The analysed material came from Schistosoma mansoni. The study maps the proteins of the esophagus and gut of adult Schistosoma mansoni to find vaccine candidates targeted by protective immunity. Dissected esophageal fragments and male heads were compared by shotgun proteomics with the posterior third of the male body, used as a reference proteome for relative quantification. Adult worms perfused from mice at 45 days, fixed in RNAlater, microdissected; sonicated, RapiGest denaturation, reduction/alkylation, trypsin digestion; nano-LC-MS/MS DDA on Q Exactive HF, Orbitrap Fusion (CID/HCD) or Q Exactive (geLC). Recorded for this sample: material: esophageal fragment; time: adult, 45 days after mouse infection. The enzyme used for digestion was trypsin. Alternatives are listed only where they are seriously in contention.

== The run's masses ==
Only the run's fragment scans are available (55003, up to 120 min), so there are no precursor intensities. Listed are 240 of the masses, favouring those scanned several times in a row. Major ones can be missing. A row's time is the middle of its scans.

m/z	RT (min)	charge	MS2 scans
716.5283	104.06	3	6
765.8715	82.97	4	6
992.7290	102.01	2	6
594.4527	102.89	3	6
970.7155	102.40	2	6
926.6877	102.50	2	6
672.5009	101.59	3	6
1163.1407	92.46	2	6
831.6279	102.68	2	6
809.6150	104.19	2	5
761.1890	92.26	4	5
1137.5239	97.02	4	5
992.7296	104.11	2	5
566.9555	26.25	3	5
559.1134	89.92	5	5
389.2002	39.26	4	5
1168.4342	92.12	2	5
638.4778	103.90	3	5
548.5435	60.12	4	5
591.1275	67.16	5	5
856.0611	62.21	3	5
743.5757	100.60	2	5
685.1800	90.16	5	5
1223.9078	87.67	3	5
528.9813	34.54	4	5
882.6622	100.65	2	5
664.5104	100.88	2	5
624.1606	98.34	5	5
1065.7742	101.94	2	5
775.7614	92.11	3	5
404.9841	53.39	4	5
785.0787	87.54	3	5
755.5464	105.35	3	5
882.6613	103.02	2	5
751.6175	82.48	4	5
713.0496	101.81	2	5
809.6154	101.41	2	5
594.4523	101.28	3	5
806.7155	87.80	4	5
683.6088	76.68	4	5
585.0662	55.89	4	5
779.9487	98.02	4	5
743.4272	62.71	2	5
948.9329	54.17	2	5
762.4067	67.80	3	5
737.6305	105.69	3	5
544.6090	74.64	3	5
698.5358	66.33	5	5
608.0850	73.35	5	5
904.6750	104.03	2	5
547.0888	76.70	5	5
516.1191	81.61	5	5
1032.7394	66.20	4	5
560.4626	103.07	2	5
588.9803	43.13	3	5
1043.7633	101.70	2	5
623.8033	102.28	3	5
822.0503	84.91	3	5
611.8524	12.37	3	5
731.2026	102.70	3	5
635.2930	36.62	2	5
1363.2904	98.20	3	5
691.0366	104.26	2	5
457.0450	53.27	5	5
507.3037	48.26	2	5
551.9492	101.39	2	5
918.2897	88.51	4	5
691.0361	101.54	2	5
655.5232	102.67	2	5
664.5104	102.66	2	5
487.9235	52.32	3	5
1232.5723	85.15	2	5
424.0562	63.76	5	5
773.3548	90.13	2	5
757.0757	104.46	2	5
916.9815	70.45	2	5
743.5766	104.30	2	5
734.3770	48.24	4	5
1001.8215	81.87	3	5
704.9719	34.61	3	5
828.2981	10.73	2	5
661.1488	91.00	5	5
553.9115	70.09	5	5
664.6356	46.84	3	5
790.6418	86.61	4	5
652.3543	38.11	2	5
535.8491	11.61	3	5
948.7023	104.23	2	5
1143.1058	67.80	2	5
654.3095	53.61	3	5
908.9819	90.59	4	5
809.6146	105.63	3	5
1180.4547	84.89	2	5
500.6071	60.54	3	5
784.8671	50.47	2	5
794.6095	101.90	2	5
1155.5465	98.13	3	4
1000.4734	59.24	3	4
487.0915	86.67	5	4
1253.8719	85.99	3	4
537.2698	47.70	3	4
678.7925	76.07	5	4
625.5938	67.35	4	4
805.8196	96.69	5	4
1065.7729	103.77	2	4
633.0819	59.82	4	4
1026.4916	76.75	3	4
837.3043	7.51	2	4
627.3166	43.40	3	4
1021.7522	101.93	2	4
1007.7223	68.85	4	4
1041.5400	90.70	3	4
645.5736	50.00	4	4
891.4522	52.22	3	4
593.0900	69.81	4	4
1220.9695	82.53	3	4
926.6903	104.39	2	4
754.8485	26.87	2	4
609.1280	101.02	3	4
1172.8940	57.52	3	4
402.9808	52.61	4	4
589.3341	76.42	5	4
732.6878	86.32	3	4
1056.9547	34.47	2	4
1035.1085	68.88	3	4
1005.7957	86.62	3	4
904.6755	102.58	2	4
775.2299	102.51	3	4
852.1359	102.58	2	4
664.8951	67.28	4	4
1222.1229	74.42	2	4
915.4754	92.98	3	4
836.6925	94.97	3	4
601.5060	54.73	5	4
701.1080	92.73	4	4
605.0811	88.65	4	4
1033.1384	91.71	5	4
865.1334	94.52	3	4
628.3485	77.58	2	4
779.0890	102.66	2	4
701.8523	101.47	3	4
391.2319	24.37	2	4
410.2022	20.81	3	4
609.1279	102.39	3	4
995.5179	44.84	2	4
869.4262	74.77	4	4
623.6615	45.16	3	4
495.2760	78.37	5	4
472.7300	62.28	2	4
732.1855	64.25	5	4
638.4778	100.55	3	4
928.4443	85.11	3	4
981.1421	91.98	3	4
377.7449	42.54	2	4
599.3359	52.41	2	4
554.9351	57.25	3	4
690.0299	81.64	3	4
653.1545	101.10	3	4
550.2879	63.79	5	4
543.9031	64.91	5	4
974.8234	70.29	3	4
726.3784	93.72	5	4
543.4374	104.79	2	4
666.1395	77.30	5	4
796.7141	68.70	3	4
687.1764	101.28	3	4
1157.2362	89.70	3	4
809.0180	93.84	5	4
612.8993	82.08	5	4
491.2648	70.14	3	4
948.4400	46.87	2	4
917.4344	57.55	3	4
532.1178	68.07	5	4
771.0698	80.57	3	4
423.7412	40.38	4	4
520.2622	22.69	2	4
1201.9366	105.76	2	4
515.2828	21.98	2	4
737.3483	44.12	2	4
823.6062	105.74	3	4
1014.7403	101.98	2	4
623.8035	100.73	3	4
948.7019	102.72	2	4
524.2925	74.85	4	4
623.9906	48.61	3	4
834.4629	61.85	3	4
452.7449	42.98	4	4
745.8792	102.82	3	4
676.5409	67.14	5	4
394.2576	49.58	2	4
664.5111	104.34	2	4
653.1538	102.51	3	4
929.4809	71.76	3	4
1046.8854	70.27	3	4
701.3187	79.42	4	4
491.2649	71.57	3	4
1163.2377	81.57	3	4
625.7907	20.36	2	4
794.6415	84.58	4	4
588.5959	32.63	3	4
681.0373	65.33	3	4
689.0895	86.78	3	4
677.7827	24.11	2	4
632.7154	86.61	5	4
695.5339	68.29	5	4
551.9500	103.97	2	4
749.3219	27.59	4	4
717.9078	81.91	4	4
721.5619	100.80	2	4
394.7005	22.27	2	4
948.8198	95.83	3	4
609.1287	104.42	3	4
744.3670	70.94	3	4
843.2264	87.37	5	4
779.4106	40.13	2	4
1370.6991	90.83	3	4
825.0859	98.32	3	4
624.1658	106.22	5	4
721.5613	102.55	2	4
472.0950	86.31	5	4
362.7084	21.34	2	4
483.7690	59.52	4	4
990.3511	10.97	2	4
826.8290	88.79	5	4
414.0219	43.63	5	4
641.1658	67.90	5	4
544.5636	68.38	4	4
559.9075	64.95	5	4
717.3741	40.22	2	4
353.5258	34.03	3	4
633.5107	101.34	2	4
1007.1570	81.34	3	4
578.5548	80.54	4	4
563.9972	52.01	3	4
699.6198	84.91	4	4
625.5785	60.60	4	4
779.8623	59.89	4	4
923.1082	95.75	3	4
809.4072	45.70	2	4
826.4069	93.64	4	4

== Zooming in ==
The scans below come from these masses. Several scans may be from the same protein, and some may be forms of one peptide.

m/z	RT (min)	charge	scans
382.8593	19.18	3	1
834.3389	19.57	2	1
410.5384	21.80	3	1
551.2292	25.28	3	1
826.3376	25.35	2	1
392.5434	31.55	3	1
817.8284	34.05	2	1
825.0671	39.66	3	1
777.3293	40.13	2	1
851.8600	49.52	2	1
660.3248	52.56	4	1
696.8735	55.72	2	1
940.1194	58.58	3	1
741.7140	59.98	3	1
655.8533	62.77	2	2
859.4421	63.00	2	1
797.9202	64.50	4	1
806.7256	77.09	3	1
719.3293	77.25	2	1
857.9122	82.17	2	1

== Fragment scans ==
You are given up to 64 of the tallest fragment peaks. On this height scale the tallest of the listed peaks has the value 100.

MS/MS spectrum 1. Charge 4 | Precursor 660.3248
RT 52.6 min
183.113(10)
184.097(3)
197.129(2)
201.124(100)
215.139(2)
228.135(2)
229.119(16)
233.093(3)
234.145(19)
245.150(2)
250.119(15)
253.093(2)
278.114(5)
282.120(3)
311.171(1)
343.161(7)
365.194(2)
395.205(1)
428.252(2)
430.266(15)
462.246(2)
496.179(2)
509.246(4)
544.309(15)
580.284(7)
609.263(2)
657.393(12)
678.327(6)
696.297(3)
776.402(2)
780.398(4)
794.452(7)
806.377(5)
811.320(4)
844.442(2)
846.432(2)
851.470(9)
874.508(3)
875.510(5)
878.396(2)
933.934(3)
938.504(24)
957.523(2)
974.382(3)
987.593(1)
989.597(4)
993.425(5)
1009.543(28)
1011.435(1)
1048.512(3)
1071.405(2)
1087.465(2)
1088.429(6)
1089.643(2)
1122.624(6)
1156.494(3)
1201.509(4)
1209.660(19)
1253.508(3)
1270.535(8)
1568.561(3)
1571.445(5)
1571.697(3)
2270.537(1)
Leading candidate: DLNYDSLDHNEISIASGHINPVSK (firm, 99%)
Peaks accounted for:
197.129: int(PV)
201.124: a2
228.135: int(LN)
229.119: b2
234.145: y2
250.119: int(NY-CO)
253.093: int(DH)
278.114: int(NY)
282.120: int(SGH)
311.171: int(NPV)
343.161: b3
365.194: int(HIN)
395.205: int(SGHI)
430.266: y4
462.246: int(HINP)
496.179: int(DHNE)
544.309: y5
657.393: y6
794.452: y7
851.470: y8
938.504: y9
1009.543: y10
1122.624: y11
1209.660: y12

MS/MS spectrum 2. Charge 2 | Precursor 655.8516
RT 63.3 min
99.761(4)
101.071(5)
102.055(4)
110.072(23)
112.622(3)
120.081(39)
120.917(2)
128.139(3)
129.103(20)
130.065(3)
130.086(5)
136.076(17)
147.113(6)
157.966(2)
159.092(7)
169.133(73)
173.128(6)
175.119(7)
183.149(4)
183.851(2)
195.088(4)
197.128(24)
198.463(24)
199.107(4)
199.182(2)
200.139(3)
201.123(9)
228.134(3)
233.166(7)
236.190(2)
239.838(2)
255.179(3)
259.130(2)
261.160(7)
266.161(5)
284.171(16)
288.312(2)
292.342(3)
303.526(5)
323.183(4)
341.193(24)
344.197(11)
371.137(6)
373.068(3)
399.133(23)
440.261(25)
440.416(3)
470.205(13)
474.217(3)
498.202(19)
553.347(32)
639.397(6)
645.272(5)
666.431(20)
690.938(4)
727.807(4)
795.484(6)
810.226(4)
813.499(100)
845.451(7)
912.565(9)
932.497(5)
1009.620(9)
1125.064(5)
Leading candidate: C[+39.9949]SAPVFIIVGHK (fair, 70%)
Peaks accounted for:
110.072: immonium H
120.081: immonium F
129.103: y1-H2O
130.086: y1-NH3
147.113: y1
169.133: int(PV-CO)
195.088: int(GH)
197.128: int(PV)
233.166: int(FI-CO)
261.160: int(FI)
266.161: y2-H2O
284.171: y2
323.183: y3-H2O
341.193: y3
344.197: int(PVF)
371.137: a4
399.133: b4
440.261: y4
470.205: a5
498.202: b5
553.347: y5
645.272: b6
666.431: y6
813.499: y7
912.565: y8
1009.620: y9

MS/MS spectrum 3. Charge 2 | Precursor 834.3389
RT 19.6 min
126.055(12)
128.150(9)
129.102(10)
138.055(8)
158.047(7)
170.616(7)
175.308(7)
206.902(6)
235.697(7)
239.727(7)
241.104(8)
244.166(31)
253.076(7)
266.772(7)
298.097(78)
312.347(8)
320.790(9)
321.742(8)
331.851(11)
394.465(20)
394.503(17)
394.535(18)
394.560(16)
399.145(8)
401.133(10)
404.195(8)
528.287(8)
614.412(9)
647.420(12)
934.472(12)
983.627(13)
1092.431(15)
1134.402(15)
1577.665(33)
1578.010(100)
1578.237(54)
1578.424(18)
Leading candidate: C[+57.0215]HTIM[+15.9949]NC[+57.0215]TETC[+57.0215]PK (good, 90%)
Peaks accounted for:
129.102: y1-H2O
244.166: y2
298.097: b2
399.145: b3
404.195: y3

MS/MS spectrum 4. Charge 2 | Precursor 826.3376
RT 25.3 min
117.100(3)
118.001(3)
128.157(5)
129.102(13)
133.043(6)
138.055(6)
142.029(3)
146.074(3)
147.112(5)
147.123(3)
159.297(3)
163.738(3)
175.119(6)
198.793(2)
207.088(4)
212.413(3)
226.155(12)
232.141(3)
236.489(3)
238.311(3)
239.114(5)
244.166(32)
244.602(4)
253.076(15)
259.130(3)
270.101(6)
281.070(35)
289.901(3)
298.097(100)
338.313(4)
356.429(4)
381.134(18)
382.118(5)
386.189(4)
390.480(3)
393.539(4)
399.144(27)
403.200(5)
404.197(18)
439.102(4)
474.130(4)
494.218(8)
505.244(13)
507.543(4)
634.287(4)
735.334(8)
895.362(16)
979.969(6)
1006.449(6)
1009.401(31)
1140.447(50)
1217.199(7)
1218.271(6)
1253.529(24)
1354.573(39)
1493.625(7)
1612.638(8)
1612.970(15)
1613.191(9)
Relative to scan 3, the neutral mass is about 16.00 Da lighter. The peaks in common include that scan's b2, b3, y2 and y3.
Leading candidate: C[+57.0215]HTIMNC[+57.0215]TETC[+57.0215]PK (firm, 99%)
Peaks accounted for:
129.102: y1-H2O
133.043: a1
147.112: y1
226.155: y2-H2O
239.114: int(HT)
244.166: y2
270.101: a2
298.097: b2
381.134: b3-H2O
399.144: b3
404.197: y3
494.218: b4-H2O
505.244: y4
634.287: y5
735.334: y6
895.362: y7
1009.401: y8
1140.447: y9
1253.529: y10
1354.573: y11

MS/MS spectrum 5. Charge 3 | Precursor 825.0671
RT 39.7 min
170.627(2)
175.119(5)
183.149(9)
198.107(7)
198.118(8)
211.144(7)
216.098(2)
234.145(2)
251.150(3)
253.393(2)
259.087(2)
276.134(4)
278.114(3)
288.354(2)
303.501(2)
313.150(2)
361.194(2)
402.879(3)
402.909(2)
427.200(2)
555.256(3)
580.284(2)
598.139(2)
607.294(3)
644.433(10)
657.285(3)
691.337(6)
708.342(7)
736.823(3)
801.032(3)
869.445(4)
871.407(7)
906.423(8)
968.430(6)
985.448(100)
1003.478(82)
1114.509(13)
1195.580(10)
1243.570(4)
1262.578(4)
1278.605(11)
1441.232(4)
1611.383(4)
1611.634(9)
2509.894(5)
Leading candidate: HLQNNTYNPLFQPSQNQQSSK (firm, 99%)
Peaks accounted for:
183.149: int(PL-CO)
211.144: int(PL)
216.098: int(NT)
234.145: y2
251.150: b2
276.134: int(FQ)
278.114: int(YN)
313.150: int(QPS)
361.194: b3-H2O
427.200: b7-H2O^2
555.256: int(PSQNQ)
607.294: b5
691.337: y6
708.342: b6
871.407: b7
906.423: y8
968.430: b8-NH3
985.448: b8
1003.478: y9
1114.509: y10-NH3
1195.580: b10
1278.605: y11

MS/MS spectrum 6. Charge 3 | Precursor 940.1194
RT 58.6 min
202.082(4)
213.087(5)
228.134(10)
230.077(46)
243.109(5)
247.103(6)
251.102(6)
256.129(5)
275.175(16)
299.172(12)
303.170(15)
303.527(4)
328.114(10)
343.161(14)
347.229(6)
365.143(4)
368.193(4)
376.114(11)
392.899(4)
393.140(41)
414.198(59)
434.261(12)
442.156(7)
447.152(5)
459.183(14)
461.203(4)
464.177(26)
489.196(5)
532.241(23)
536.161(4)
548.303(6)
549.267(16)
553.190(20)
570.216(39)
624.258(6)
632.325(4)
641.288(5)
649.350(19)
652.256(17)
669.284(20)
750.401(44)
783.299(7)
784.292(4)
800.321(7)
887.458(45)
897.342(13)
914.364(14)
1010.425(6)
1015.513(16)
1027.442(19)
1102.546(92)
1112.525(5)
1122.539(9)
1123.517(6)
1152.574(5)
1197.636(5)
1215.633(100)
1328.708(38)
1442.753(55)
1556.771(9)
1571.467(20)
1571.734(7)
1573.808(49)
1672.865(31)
Leading candidate: AINDYPDDNQVMNILSQHTTNSSLK (firm, 99%)
Peaks accounted for:
202.082: int(NS)
213.087: int(PD)
228.134: int(IN)
230.077: int(ND)
243.109: int(NQ)
299.172: b3
328.114: int(PDD)
343.161: int(IND)
347.229: y3
393.140: int(NDY)
414.198: b4
434.261: y4
442.156: int(PDDN)
548.303: y5
570.216: int(PDDNQ)
632.325: y6-NH3
649.350: y6
669.284: int(PDDNQV)
750.401: y7
887.458: y8
1015.513: y9
1102.546: y10
1112.525: y20-H2O^2
1215.633: y11
1328.708: y12
1442.753: y13
1556.771: y14-NH3
1573.808: y14
1672.865: y15

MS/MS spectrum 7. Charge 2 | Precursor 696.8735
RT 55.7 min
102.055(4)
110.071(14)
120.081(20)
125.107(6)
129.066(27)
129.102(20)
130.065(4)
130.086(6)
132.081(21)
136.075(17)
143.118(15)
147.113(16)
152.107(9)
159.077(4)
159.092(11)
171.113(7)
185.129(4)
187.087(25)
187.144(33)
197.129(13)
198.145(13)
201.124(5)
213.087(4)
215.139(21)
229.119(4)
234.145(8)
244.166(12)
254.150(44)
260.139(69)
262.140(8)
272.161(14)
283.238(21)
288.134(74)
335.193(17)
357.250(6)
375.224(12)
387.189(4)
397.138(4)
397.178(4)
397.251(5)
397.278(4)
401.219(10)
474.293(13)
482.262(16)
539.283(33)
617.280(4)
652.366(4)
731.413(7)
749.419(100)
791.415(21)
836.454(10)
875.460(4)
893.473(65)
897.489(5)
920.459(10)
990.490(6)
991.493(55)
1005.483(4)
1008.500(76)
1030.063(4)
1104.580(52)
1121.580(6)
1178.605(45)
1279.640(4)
Leading candidate: LTGLDGSPLGFTSK (firm, 99%)
Peaks accounted for:
120.081: immonium F
129.102: y1-H2O
130.086: y1-NH3
143.118: int(GL-CO)
147.113: y1
159.077: int(TG)
171.113: int(GL)
187.144: a2
197.129: b2-H2O
201.124: int(LD-CO)
215.139: b2
229.119: int(LD)
234.145: y2
244.166: a3
254.150: b3-H2O
272.161: b3
335.193: y3
387.189: int(TGLD)
482.262: y4
539.283: y5
652.366: y6
731.413: y7-H2O
749.419: y7
836.454: y8
875.460: y9-H2O
893.473: y9
990.490: y10-H2O
1008.500: y10
1121.580: y11
1178.605: y12
Probable co-eluting peptide: TWLAESTEVLDK/2 at m/z 696.36, with y2 262.140, b2 288.134, y3 375.224, b3 401.219, y4 474.293, y7 791.415, y8 920.459, y9 991.493, y10 1104.580

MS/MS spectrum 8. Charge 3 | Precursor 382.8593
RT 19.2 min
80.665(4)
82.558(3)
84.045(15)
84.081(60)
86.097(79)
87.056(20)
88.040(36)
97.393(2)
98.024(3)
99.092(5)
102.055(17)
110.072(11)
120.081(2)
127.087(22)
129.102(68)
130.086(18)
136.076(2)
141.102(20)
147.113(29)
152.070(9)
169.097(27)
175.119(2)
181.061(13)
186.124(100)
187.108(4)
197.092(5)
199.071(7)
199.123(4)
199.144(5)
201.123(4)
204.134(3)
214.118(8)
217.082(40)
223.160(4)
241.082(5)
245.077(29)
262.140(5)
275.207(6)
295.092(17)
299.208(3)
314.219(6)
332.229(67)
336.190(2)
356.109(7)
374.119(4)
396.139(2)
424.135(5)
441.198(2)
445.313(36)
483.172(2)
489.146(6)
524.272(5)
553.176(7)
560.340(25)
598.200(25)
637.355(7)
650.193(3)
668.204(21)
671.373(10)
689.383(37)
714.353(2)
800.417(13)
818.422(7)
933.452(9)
Leading candidate: NVDEEDIGKK (firm, 99%)
Peaks accounted for:
84.045: immonium E-H2O
84.081: immonium K-NH3
86.097: immonium L/I
87.056: a1
88.040: immonium D
102.055: immonium E
129.102: y1-H2O
130.086: y1-NH3
147.113: y1
186.124: a2
197.092: b2-NH3
214.118: b2
217.082: int(DE-CO)
223.160: y4^2
245.077: int(DE)
275.207: y2
299.208: int(IGK)
314.219: y3-H2O
332.229: y3
336.190: y6-H2O^2
356.109: int(DEE-H2O)
374.119: int(DEE)
445.313: y4
489.146: int(DEED)
560.340: y5
671.373: y6-H2O
689.383: y6
800.417: y7-H2O
818.422: y7
933.452: y8

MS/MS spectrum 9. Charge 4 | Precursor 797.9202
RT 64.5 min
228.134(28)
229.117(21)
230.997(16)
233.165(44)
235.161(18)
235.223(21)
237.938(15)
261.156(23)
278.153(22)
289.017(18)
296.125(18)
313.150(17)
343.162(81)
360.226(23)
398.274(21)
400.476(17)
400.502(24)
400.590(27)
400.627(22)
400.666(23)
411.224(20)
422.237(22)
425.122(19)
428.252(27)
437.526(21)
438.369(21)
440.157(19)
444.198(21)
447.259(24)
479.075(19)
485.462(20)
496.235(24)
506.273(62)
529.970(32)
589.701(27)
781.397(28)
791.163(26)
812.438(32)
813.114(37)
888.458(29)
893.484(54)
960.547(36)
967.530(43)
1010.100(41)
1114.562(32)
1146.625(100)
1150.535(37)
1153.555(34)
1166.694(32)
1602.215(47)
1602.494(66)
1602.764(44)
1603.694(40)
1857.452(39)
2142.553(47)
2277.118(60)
Leading candidate: LDNIGLFGPPPLIFESGTTNHGVVQHSVNK picked at isotope +1 (tentative, 60%)
Peaks accounted for:
229.117: b2
261.156: y2
343.162: b3
360.226: y3
447.259: y4
496.235: b5-NH3
812.438: b8-H2O
893.484: y8-NH3
967.530: y9

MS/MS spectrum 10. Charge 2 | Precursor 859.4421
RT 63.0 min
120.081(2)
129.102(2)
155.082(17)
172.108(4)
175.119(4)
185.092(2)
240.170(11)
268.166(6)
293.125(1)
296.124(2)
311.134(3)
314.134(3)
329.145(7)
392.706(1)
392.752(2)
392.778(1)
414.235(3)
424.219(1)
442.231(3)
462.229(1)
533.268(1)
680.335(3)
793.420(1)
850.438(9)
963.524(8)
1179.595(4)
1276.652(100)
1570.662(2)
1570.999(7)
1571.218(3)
Leading candidate: SSPGIPSEIGLFATADR (firm, 98%)
Peaks accounted for:
120.081: immonium F
155.082: int(PG)
175.119: y1
185.092: int(SP)
268.166: int(PGI)
296.124: int(PSE-H2O)
311.134: b4-H2O
314.134: int(PSE)
329.145: b4
414.235: a5
424.219: b5-H2O
442.231: b5
462.229: y4
533.268: y5
680.335: y6
793.420: y7
850.438: y8
963.524: y9
1179.595: y11
1276.652: y12

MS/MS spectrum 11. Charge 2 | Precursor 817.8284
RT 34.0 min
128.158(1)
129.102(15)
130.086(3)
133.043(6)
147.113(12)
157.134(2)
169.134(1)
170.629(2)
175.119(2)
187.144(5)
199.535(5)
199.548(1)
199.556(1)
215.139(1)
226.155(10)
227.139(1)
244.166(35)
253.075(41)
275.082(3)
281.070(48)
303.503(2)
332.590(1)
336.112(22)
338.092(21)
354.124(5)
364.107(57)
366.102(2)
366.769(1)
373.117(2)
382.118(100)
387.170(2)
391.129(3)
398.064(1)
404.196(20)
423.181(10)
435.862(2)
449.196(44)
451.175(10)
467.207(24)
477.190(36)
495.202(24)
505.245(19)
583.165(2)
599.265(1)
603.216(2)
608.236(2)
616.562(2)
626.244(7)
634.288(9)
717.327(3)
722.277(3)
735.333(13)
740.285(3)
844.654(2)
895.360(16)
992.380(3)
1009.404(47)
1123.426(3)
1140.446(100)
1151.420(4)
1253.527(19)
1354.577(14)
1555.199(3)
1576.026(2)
Compared with scan 4, the neutral mass is about 17.02 Da lighter. Shared peaks include scan 4's y4, y5, y6, y7, y8, y9, y10 and y11. Shifted by that mass: scan 4's b2 to 281.070, b3 to 382.118.
Leading candidate: C[+39.9949]HTIMNC[+57.0215]TETC[+57.0215]PK (fair, 75%)
Peaks accounted for:
129.102: y1-H2O
130.086: y1-NH3
133.043: immonium C(cam)
147.113: y1
187.144: int(TI-CO)
215.139: int(TI)
226.155: y2-H2O
227.139: y2-NH3
244.166: y2
253.075: a2
275.082: int(NC[+57.0215])
281.070: b2
354.124: a3
364.107: b3-H2O
373.117: int(C[+57.0215]TE-H2O)
382.118: b3
387.170: y3-NH3
391.129: int(C[+57.0215]TE)
404.196: y3
467.207: a4
477.190: b4-H2O
495.202: b4
505.245: y4
608.236: b5-H2O
626.244: b5
634.288: y5
717.327: y6-H2O
722.277: b6-H2O
735.333: y6
740.285: b6
895.360: y7
992.380: y8-NH3
1009.404: y8
1123.426: y9-NH3
1140.446: y9
1253.527: y10
1354.577: y11

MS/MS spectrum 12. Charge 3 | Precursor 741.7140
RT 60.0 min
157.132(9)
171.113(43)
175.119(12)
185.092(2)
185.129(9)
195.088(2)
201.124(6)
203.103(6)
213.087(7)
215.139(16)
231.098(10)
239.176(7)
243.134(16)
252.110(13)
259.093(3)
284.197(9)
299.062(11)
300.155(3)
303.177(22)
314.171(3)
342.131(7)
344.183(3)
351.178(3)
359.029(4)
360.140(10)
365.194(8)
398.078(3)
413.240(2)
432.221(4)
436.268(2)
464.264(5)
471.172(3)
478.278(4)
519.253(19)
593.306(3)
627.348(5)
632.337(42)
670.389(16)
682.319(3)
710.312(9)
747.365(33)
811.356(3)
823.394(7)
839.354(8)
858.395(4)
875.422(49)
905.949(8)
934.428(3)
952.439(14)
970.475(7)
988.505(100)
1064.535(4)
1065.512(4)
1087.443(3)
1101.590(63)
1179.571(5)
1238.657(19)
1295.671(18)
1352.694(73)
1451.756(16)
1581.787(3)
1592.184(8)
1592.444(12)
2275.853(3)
Leading candidate: VALETEEVGGHILQDLSEQR (firm, 99%)
Peaks accounted for:
157.132: int(AL-CO)
171.113: b2
175.119: y1
185.129: int(AL)
195.088: int(GH)
201.124: int(LS)
203.103: int(ET-CO)
213.087: int(ET-H2O)
215.139: int(LE-CO)
231.098: int(ET)
243.134: int(LE)
252.110: int(GGH)
259.093: int(EE)
284.197: b3
303.177: y2
314.171: int(ALE)
342.131: int(ETE-H2O)
344.183: int(LET)
351.178: int(VGGH)
360.140: int(ETE)
365.194: int(GGHI)
413.240: b4
432.221: y3
519.253: y4
632.337: y5
747.365: y6
858.395: y7-NH3
875.422: y7
905.949: y16^2
970.475: y17^2
988.505: y8
1101.590: y9
1238.657: y10
1295.671: y11
1352.694: y12
1451.756: y13

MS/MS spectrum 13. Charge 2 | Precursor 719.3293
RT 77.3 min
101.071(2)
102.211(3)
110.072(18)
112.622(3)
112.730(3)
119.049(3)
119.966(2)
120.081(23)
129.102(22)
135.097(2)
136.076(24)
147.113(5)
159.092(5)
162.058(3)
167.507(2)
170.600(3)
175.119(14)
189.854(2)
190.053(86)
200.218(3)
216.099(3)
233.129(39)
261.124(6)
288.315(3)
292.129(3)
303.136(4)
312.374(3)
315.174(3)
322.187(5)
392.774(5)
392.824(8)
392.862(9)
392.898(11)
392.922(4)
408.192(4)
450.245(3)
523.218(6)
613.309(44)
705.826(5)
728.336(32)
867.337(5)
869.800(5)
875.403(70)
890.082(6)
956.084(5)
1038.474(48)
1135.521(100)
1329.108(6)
Leading candidate: [+42.0106]-M[+15.9949]LPYFDYQFR (firm, 99%)
Peaks accounted for:
101.071: immonium Q
120.081: immonium F
136.076: immonium Y
162.058: a1
175.119: y1
190.053: b1
233.129: int(PY-CO)
261.124: int(PY)
292.129: int(YQ)
303.136: b2
322.187: y2
408.192: int(PYF)
450.245: y3
523.218: int(PYFD)
613.309: y4
728.336: y5
875.403: y6
1038.474: y7
1135.521: y8

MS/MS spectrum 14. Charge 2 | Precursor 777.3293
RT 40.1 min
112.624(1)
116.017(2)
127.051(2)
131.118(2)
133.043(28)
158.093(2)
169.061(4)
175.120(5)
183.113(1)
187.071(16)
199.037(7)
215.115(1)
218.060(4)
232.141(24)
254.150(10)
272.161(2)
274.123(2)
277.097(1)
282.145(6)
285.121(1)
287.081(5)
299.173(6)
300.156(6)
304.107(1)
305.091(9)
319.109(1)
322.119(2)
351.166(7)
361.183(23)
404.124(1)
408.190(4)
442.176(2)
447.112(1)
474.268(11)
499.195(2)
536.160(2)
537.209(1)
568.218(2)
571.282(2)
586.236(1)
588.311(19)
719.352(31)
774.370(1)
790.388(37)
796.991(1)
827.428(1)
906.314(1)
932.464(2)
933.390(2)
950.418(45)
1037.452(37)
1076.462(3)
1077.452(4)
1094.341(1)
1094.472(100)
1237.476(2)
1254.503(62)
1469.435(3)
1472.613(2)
Leading candidate: EGIC[+57.0215]GSC[+57.0215]AMNIEGR (firm, 99%)
Peaks accounted for:
133.043: immonium C(cam)
158.093: y1-NH3
169.061: b2-H2O
175.120: y1
187.071: b2
215.115: y2-NH3
218.060: int(C[+57.0215]G)
232.141: y2
272.161: a3
274.123: int(IC[+57.0215])
282.145: b3-H2O
287.081: int(C[+57.0215]GS-H2O)
300.156: b3
305.091: int(C[+57.0215]GS)
319.109: int(SC[+57.0215]A)
361.183: y3
442.176: b4-H2O
474.268: y4
499.195: b5-H2O
571.282: y5-NH3
588.311: y5
719.352: y6
790.388: y7
933.390: y8-NH3
950.418: y8
1037.452: y9
1076.462: y10-H2O
1077.452: y10-NH3
1094.472: y10
1237.476: y11-NH3
1254.503: y11

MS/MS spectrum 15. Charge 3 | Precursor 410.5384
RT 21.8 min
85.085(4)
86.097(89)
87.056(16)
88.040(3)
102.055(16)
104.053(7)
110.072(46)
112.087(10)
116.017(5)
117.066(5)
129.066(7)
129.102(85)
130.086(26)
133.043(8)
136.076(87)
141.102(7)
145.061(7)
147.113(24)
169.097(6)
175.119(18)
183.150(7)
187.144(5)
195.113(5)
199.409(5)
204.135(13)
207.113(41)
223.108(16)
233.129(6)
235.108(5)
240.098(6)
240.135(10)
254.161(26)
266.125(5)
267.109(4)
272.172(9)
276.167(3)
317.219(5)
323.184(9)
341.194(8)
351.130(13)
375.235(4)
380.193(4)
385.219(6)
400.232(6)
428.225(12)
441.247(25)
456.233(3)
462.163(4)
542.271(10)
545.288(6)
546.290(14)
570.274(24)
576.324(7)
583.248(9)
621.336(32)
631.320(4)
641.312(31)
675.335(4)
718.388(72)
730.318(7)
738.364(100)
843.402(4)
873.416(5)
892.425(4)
Leading candidate: AYGSLPANSHGR (fair, 80%)
Peaks accounted for:
86.097: immonium L/I
87.056: immonium N
110.072: immonium H
112.087: immonium R-NH3
117.066: int(GS-CO)
136.076: immonium Y
141.102: int(PA-CO)
145.061: int(GS)
169.097: int(PA)
175.119: y1
207.113: a2
235.108: b2
456.233: y4
570.274: y5
641.312: y6
738.364: y7
843.402: b9-H2O

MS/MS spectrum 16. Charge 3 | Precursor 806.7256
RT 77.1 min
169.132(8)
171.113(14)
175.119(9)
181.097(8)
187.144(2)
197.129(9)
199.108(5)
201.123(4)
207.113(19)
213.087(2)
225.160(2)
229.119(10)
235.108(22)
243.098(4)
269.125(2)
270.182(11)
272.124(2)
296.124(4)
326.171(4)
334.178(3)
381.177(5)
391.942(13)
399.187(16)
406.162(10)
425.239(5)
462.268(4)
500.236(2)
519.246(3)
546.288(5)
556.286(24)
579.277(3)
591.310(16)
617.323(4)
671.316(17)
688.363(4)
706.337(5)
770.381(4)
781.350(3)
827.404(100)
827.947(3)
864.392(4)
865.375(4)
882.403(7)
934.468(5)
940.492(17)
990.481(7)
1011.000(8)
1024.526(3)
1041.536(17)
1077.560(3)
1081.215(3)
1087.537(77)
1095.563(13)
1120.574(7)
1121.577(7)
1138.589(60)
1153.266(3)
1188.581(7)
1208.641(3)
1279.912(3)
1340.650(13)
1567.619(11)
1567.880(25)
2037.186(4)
Leading candidate: SFVEGNFTPVSDPTIGVDFFSR (firm, 99%)
Peaks accounted for:
171.113: int(IG)
175.119: y1
181.097: int(TP-H2O)
197.129: int(PV)
199.108: int(TP)
201.123: int(VE-CO)
207.113: a2
213.087: int(DP)
229.119: int(VE)
235.108: b2
270.182: int(IGV)
272.124: int(GVD)
334.178: b3
399.187: int(PVSD)
556.286: y4
671.316: y5
770.381: y6
781.350: b7
827.404: y7
864.392: b8-H2O
865.375: b8-NH3
882.403: b8
940.492: y8
1041.536: y9
1120.574: y10-H2O
1121.577: y10-NH3
1138.589: y10
1340.650: y12

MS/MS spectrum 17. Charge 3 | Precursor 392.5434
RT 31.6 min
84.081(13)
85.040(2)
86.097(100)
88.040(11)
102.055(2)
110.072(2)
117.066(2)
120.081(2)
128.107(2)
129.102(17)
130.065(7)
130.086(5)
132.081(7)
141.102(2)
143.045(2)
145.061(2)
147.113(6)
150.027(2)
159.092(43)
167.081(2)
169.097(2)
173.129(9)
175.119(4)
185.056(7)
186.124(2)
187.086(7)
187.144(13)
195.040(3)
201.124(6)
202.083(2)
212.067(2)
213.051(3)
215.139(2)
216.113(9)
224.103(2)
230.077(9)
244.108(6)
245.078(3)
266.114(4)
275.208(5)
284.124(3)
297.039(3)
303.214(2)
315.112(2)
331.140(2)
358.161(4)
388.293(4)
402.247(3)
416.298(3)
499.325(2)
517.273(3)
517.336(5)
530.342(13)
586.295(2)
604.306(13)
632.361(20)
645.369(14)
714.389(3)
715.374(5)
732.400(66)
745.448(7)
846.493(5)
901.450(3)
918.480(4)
Leading candidate: none found

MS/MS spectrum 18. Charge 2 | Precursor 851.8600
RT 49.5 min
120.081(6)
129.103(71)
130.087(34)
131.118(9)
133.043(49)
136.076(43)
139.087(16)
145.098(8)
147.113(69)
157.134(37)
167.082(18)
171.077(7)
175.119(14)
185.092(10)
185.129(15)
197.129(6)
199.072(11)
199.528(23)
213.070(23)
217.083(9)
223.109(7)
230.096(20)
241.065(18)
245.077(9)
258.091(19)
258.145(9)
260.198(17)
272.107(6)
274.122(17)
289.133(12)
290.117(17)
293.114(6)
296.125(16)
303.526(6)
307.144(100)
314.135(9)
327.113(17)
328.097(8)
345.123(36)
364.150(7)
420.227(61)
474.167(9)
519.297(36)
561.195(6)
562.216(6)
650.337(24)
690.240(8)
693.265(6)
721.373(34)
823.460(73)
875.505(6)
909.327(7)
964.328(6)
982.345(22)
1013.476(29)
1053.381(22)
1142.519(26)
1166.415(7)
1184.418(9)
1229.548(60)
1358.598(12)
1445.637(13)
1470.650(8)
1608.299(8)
Leading candidate: C[+57.0215]PSESEYEAMVLC[+57.0215]K (firm, 99%)
Peaks accounted for:
129.103: y1-H2O
130.087: y1-NH3
133.043: a1
136.076: immonium Y
147.113: y1
167.082: int(PS-H2O)
185.092: int(PS)
199.072: int(SE-H2O)
217.083: int(SE)
230.096: a2
258.091: b2
274.122: int(LC[+57.0215])
289.133: y2-H2O
290.117: y2-NH3
293.114: int(EY)
296.125: int(PSE-H2O)
307.144: y2
314.135: int(PSE)
327.113: b3-H2O
345.123: b3
364.150: int(YEA)
420.227: y3
474.167: b4
519.297: y4
561.195: b5
650.337: y5
690.240: b6
721.373: y6
964.328: b8-H2O
982.345: b8
1013.476: y8
1053.381: b9
1142.519: y9
1166.415: b10-H2O
1184.418: b10
1229.548: y10
1358.598: y11
1445.637: y12

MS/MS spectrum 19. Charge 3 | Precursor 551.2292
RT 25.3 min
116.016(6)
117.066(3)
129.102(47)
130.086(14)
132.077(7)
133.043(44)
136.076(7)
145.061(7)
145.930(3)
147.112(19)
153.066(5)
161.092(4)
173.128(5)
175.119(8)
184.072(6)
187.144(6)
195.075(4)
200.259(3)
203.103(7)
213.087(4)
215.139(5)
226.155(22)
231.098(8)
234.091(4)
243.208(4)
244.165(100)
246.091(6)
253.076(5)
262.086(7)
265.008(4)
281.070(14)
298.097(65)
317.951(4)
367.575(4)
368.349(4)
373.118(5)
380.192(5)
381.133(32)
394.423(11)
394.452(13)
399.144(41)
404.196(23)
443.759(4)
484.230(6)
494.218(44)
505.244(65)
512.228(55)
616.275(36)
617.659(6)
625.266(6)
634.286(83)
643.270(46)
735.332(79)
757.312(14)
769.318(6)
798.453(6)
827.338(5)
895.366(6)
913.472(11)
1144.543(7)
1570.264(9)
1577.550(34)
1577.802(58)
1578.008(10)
The same neutral mass as scan 4, in a different charge state and at about the same time. The peaks in common include scan 4's b3, y1, y2, y3, y4, y5, y6 and y7.
Leading candidate: C[+57.0215]HTIMNC[+57.0215]TETC[+57.0215]PK (firm, 99%)
Peaks accounted for:
129.102: y1-H2O
130.086: y1-NH3
133.043: a1
147.112: y1
187.144: int(TI-CO)
203.103: int(TE-CO)
213.087: int(TE-H2O)
215.139: int(TI)
226.155: y2-H2O
231.098: int(TE)
234.091: int(C[+57.0215]T-CO)
244.165: y2
246.091: int(MN)
262.086: int(C[+57.0215]T)
298.097: b2
381.133: b3-H2O
399.144: b3
404.196: y3
484.230: a4
494.218: b4-H2O
505.244: y4
512.228: b4
616.275: y5-H2O
634.286: y5
643.270: b5
735.332: y6
757.312: b6
895.366: y7

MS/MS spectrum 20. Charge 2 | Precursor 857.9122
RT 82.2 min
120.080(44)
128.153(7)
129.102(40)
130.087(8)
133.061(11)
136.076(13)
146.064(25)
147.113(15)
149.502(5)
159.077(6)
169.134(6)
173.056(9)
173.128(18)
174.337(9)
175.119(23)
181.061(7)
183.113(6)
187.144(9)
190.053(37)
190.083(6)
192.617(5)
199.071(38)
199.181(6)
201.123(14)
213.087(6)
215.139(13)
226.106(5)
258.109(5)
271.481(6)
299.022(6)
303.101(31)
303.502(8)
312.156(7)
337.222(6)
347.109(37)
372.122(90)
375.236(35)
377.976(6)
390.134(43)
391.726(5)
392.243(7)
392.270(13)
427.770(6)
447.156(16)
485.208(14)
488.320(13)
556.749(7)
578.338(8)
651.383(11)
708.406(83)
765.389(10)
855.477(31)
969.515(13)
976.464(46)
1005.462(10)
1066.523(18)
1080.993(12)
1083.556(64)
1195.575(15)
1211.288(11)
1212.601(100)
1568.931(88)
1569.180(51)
Leading candidate: [+42.0106]-MESLENNFGYLSLR (firm, 99%)
Peaks accounted for:
120.080: immonium F
136.076: immonium Y
146.064: a1
173.128: int(SL-CO)
175.119: y1
183.113: int(SL-H2O)
201.123: int(SL)
303.101: b2
372.122: b3-H2O
375.236: y3
390.134: b3
485.208: b4-H2O
488.320: y4
651.383: y5
708.406: y6
855.477: y7
969.515: y8
1066.523: y9-NH3
1083.556: y9
1195.575: y10-NH3
1212.601: y10

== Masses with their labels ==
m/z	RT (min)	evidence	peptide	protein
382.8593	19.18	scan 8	NVDEEDIGKK	Succinate dehydrogenase [ubiquinone] iron-sulfur subunit, mitochondrial (A0A5K4EI03)
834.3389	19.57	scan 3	C[+57.0215]HTIM[+15.9949]NC[+57.0215]TETC[+57.0215]PK	Succinate dehydrogenase [ubiquinone] iron-sulfur subunit, mitochondrial (A0A5K4EI03)
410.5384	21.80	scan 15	AYGSLPANSHGR (uncertain)	RNA helicase (A0A3Q0KHA0), if the peptide is right
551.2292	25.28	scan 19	C[+57.0215]HTIMNC[+57.0215]TETC[+57.0215]PK	Succinate dehydrogenase [ubiquinone] iron-sulfur subunit, mitochondrial (A0A5K4EI03)
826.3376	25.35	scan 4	C[+57.0215]HTIMNC[+57.0215]TETC[+57.0215]PK	Succinate dehydrogenase [ubiquinone] iron-sulfur subunit, mitochondrial (A0A5K4EI03)
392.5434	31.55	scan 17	unknown	-
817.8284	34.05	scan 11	C[+39.9949]HTIMNC[+57.0215]TETC[+57.0215]PK (uncertain)	Succinate dehydrogenase [ubiquinone] iron-sulfur subunit, mitochondrial (A0A5K4EI03), if the peptide is right
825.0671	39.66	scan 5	HLQNNTYNPLFQPSQNQQSSK	RNA helicase (A0A3Q0KHA0)
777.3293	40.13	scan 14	EGIC[+57.0215]GSC[+57.0215]AMNIEGR	Succinate dehydrogenase [ubiquinone] iron-sulfur subunit, mitochondrial (A0A5K4EI03)
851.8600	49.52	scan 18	C[+57.0215]PSESEYEAMVLC[+57.0215]K	Putative geranylgeranyl pyrophosphate synthase (G4VP93)
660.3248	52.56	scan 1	DLNYDSLDHNEISIASGHINPVSK	Putative geranylgeranyl pyrophosphate synthase (G4VP93)
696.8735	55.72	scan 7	LTGLDGSPLGFTSK	Inositol-1(or 4)-monophosphatase 3 (A0A3Q0KT85)
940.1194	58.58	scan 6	AINDYPDDNQVMNILSQHTTNSSLK	Putative geranylgeranyl pyrophosphate synthase (G4VP93)
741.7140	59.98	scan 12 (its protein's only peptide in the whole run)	VALETEEVGGHILQDLSEQR	Vesicle transport through interaction with t-SNAREs homolog 1A (A0A3Q0KH96) (rests on one peptide)
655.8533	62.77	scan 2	C[+39.9949]SAPVFIIVGHK (uncertain)	Rab-related GTP-binding protein (G4VK66), if the peptide is right
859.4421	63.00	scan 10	SSPGIPSEIGLFATADR	Inositol-1(or 4)-monophosphatase 3 (A0A3Q0KT85)
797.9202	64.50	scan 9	LDNIGLFGPPPLIFESGTTNHGVVQHSVNK picked at isotope +1 (uncertain)	RNA helicase (A0A3Q0KHA0), if the peptide is right
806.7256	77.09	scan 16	SFVEGNFTPVSDPTIGVDFFSR	Rab-related GTP-binding protein (G4VK66)
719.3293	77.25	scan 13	[+42.0106]-M[+15.9949]LPYFDYQFR	Rab-related GTP-binding protein (G4VK66)
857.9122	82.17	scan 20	[+42.0106]-MESLENNFGYLSLR	RNA helicase (A0A3Q0KHA0)

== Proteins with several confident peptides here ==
- Scans 1, 6 and 18: 3 peptides of Putative geranylgeranyl pyrophosphate synthase (G4VP93). These scans cover residues 144-157, 226-250 and 315-338 of its 338 residues.
- Scans 3, 4, 8, 14 and 19: 3 peptides of Succinate dehydrogenase [ubiquinone] iron-sulfur subunit, mitochondrial (A0A5K4EI03). These scans cover residues 57-70, 123-132 and 207-219 of its 250 residues. Scan 11 may belong here too.
- Scans 5 and 20: 2 peptides of RNA helicase (A0A3Q0KHA0). These scans cover residues 2-15 and 631-651 of its 945 residues. Scans 9 and 15 may belong here too.
- Scans 7 and 10: 2 peptides of Inositol-1(or 4)-monophosphatase 3 (A0A3Q0KT85). These scans cover residues 297-327 of its 345 residues.
- Scans 13 and 16: 2 peptides of Rab-related GTP-binding protein (G4VK66). These scans cover residues 1-10 and 27-48 of its 224 residues. Scan 2 may belong here too.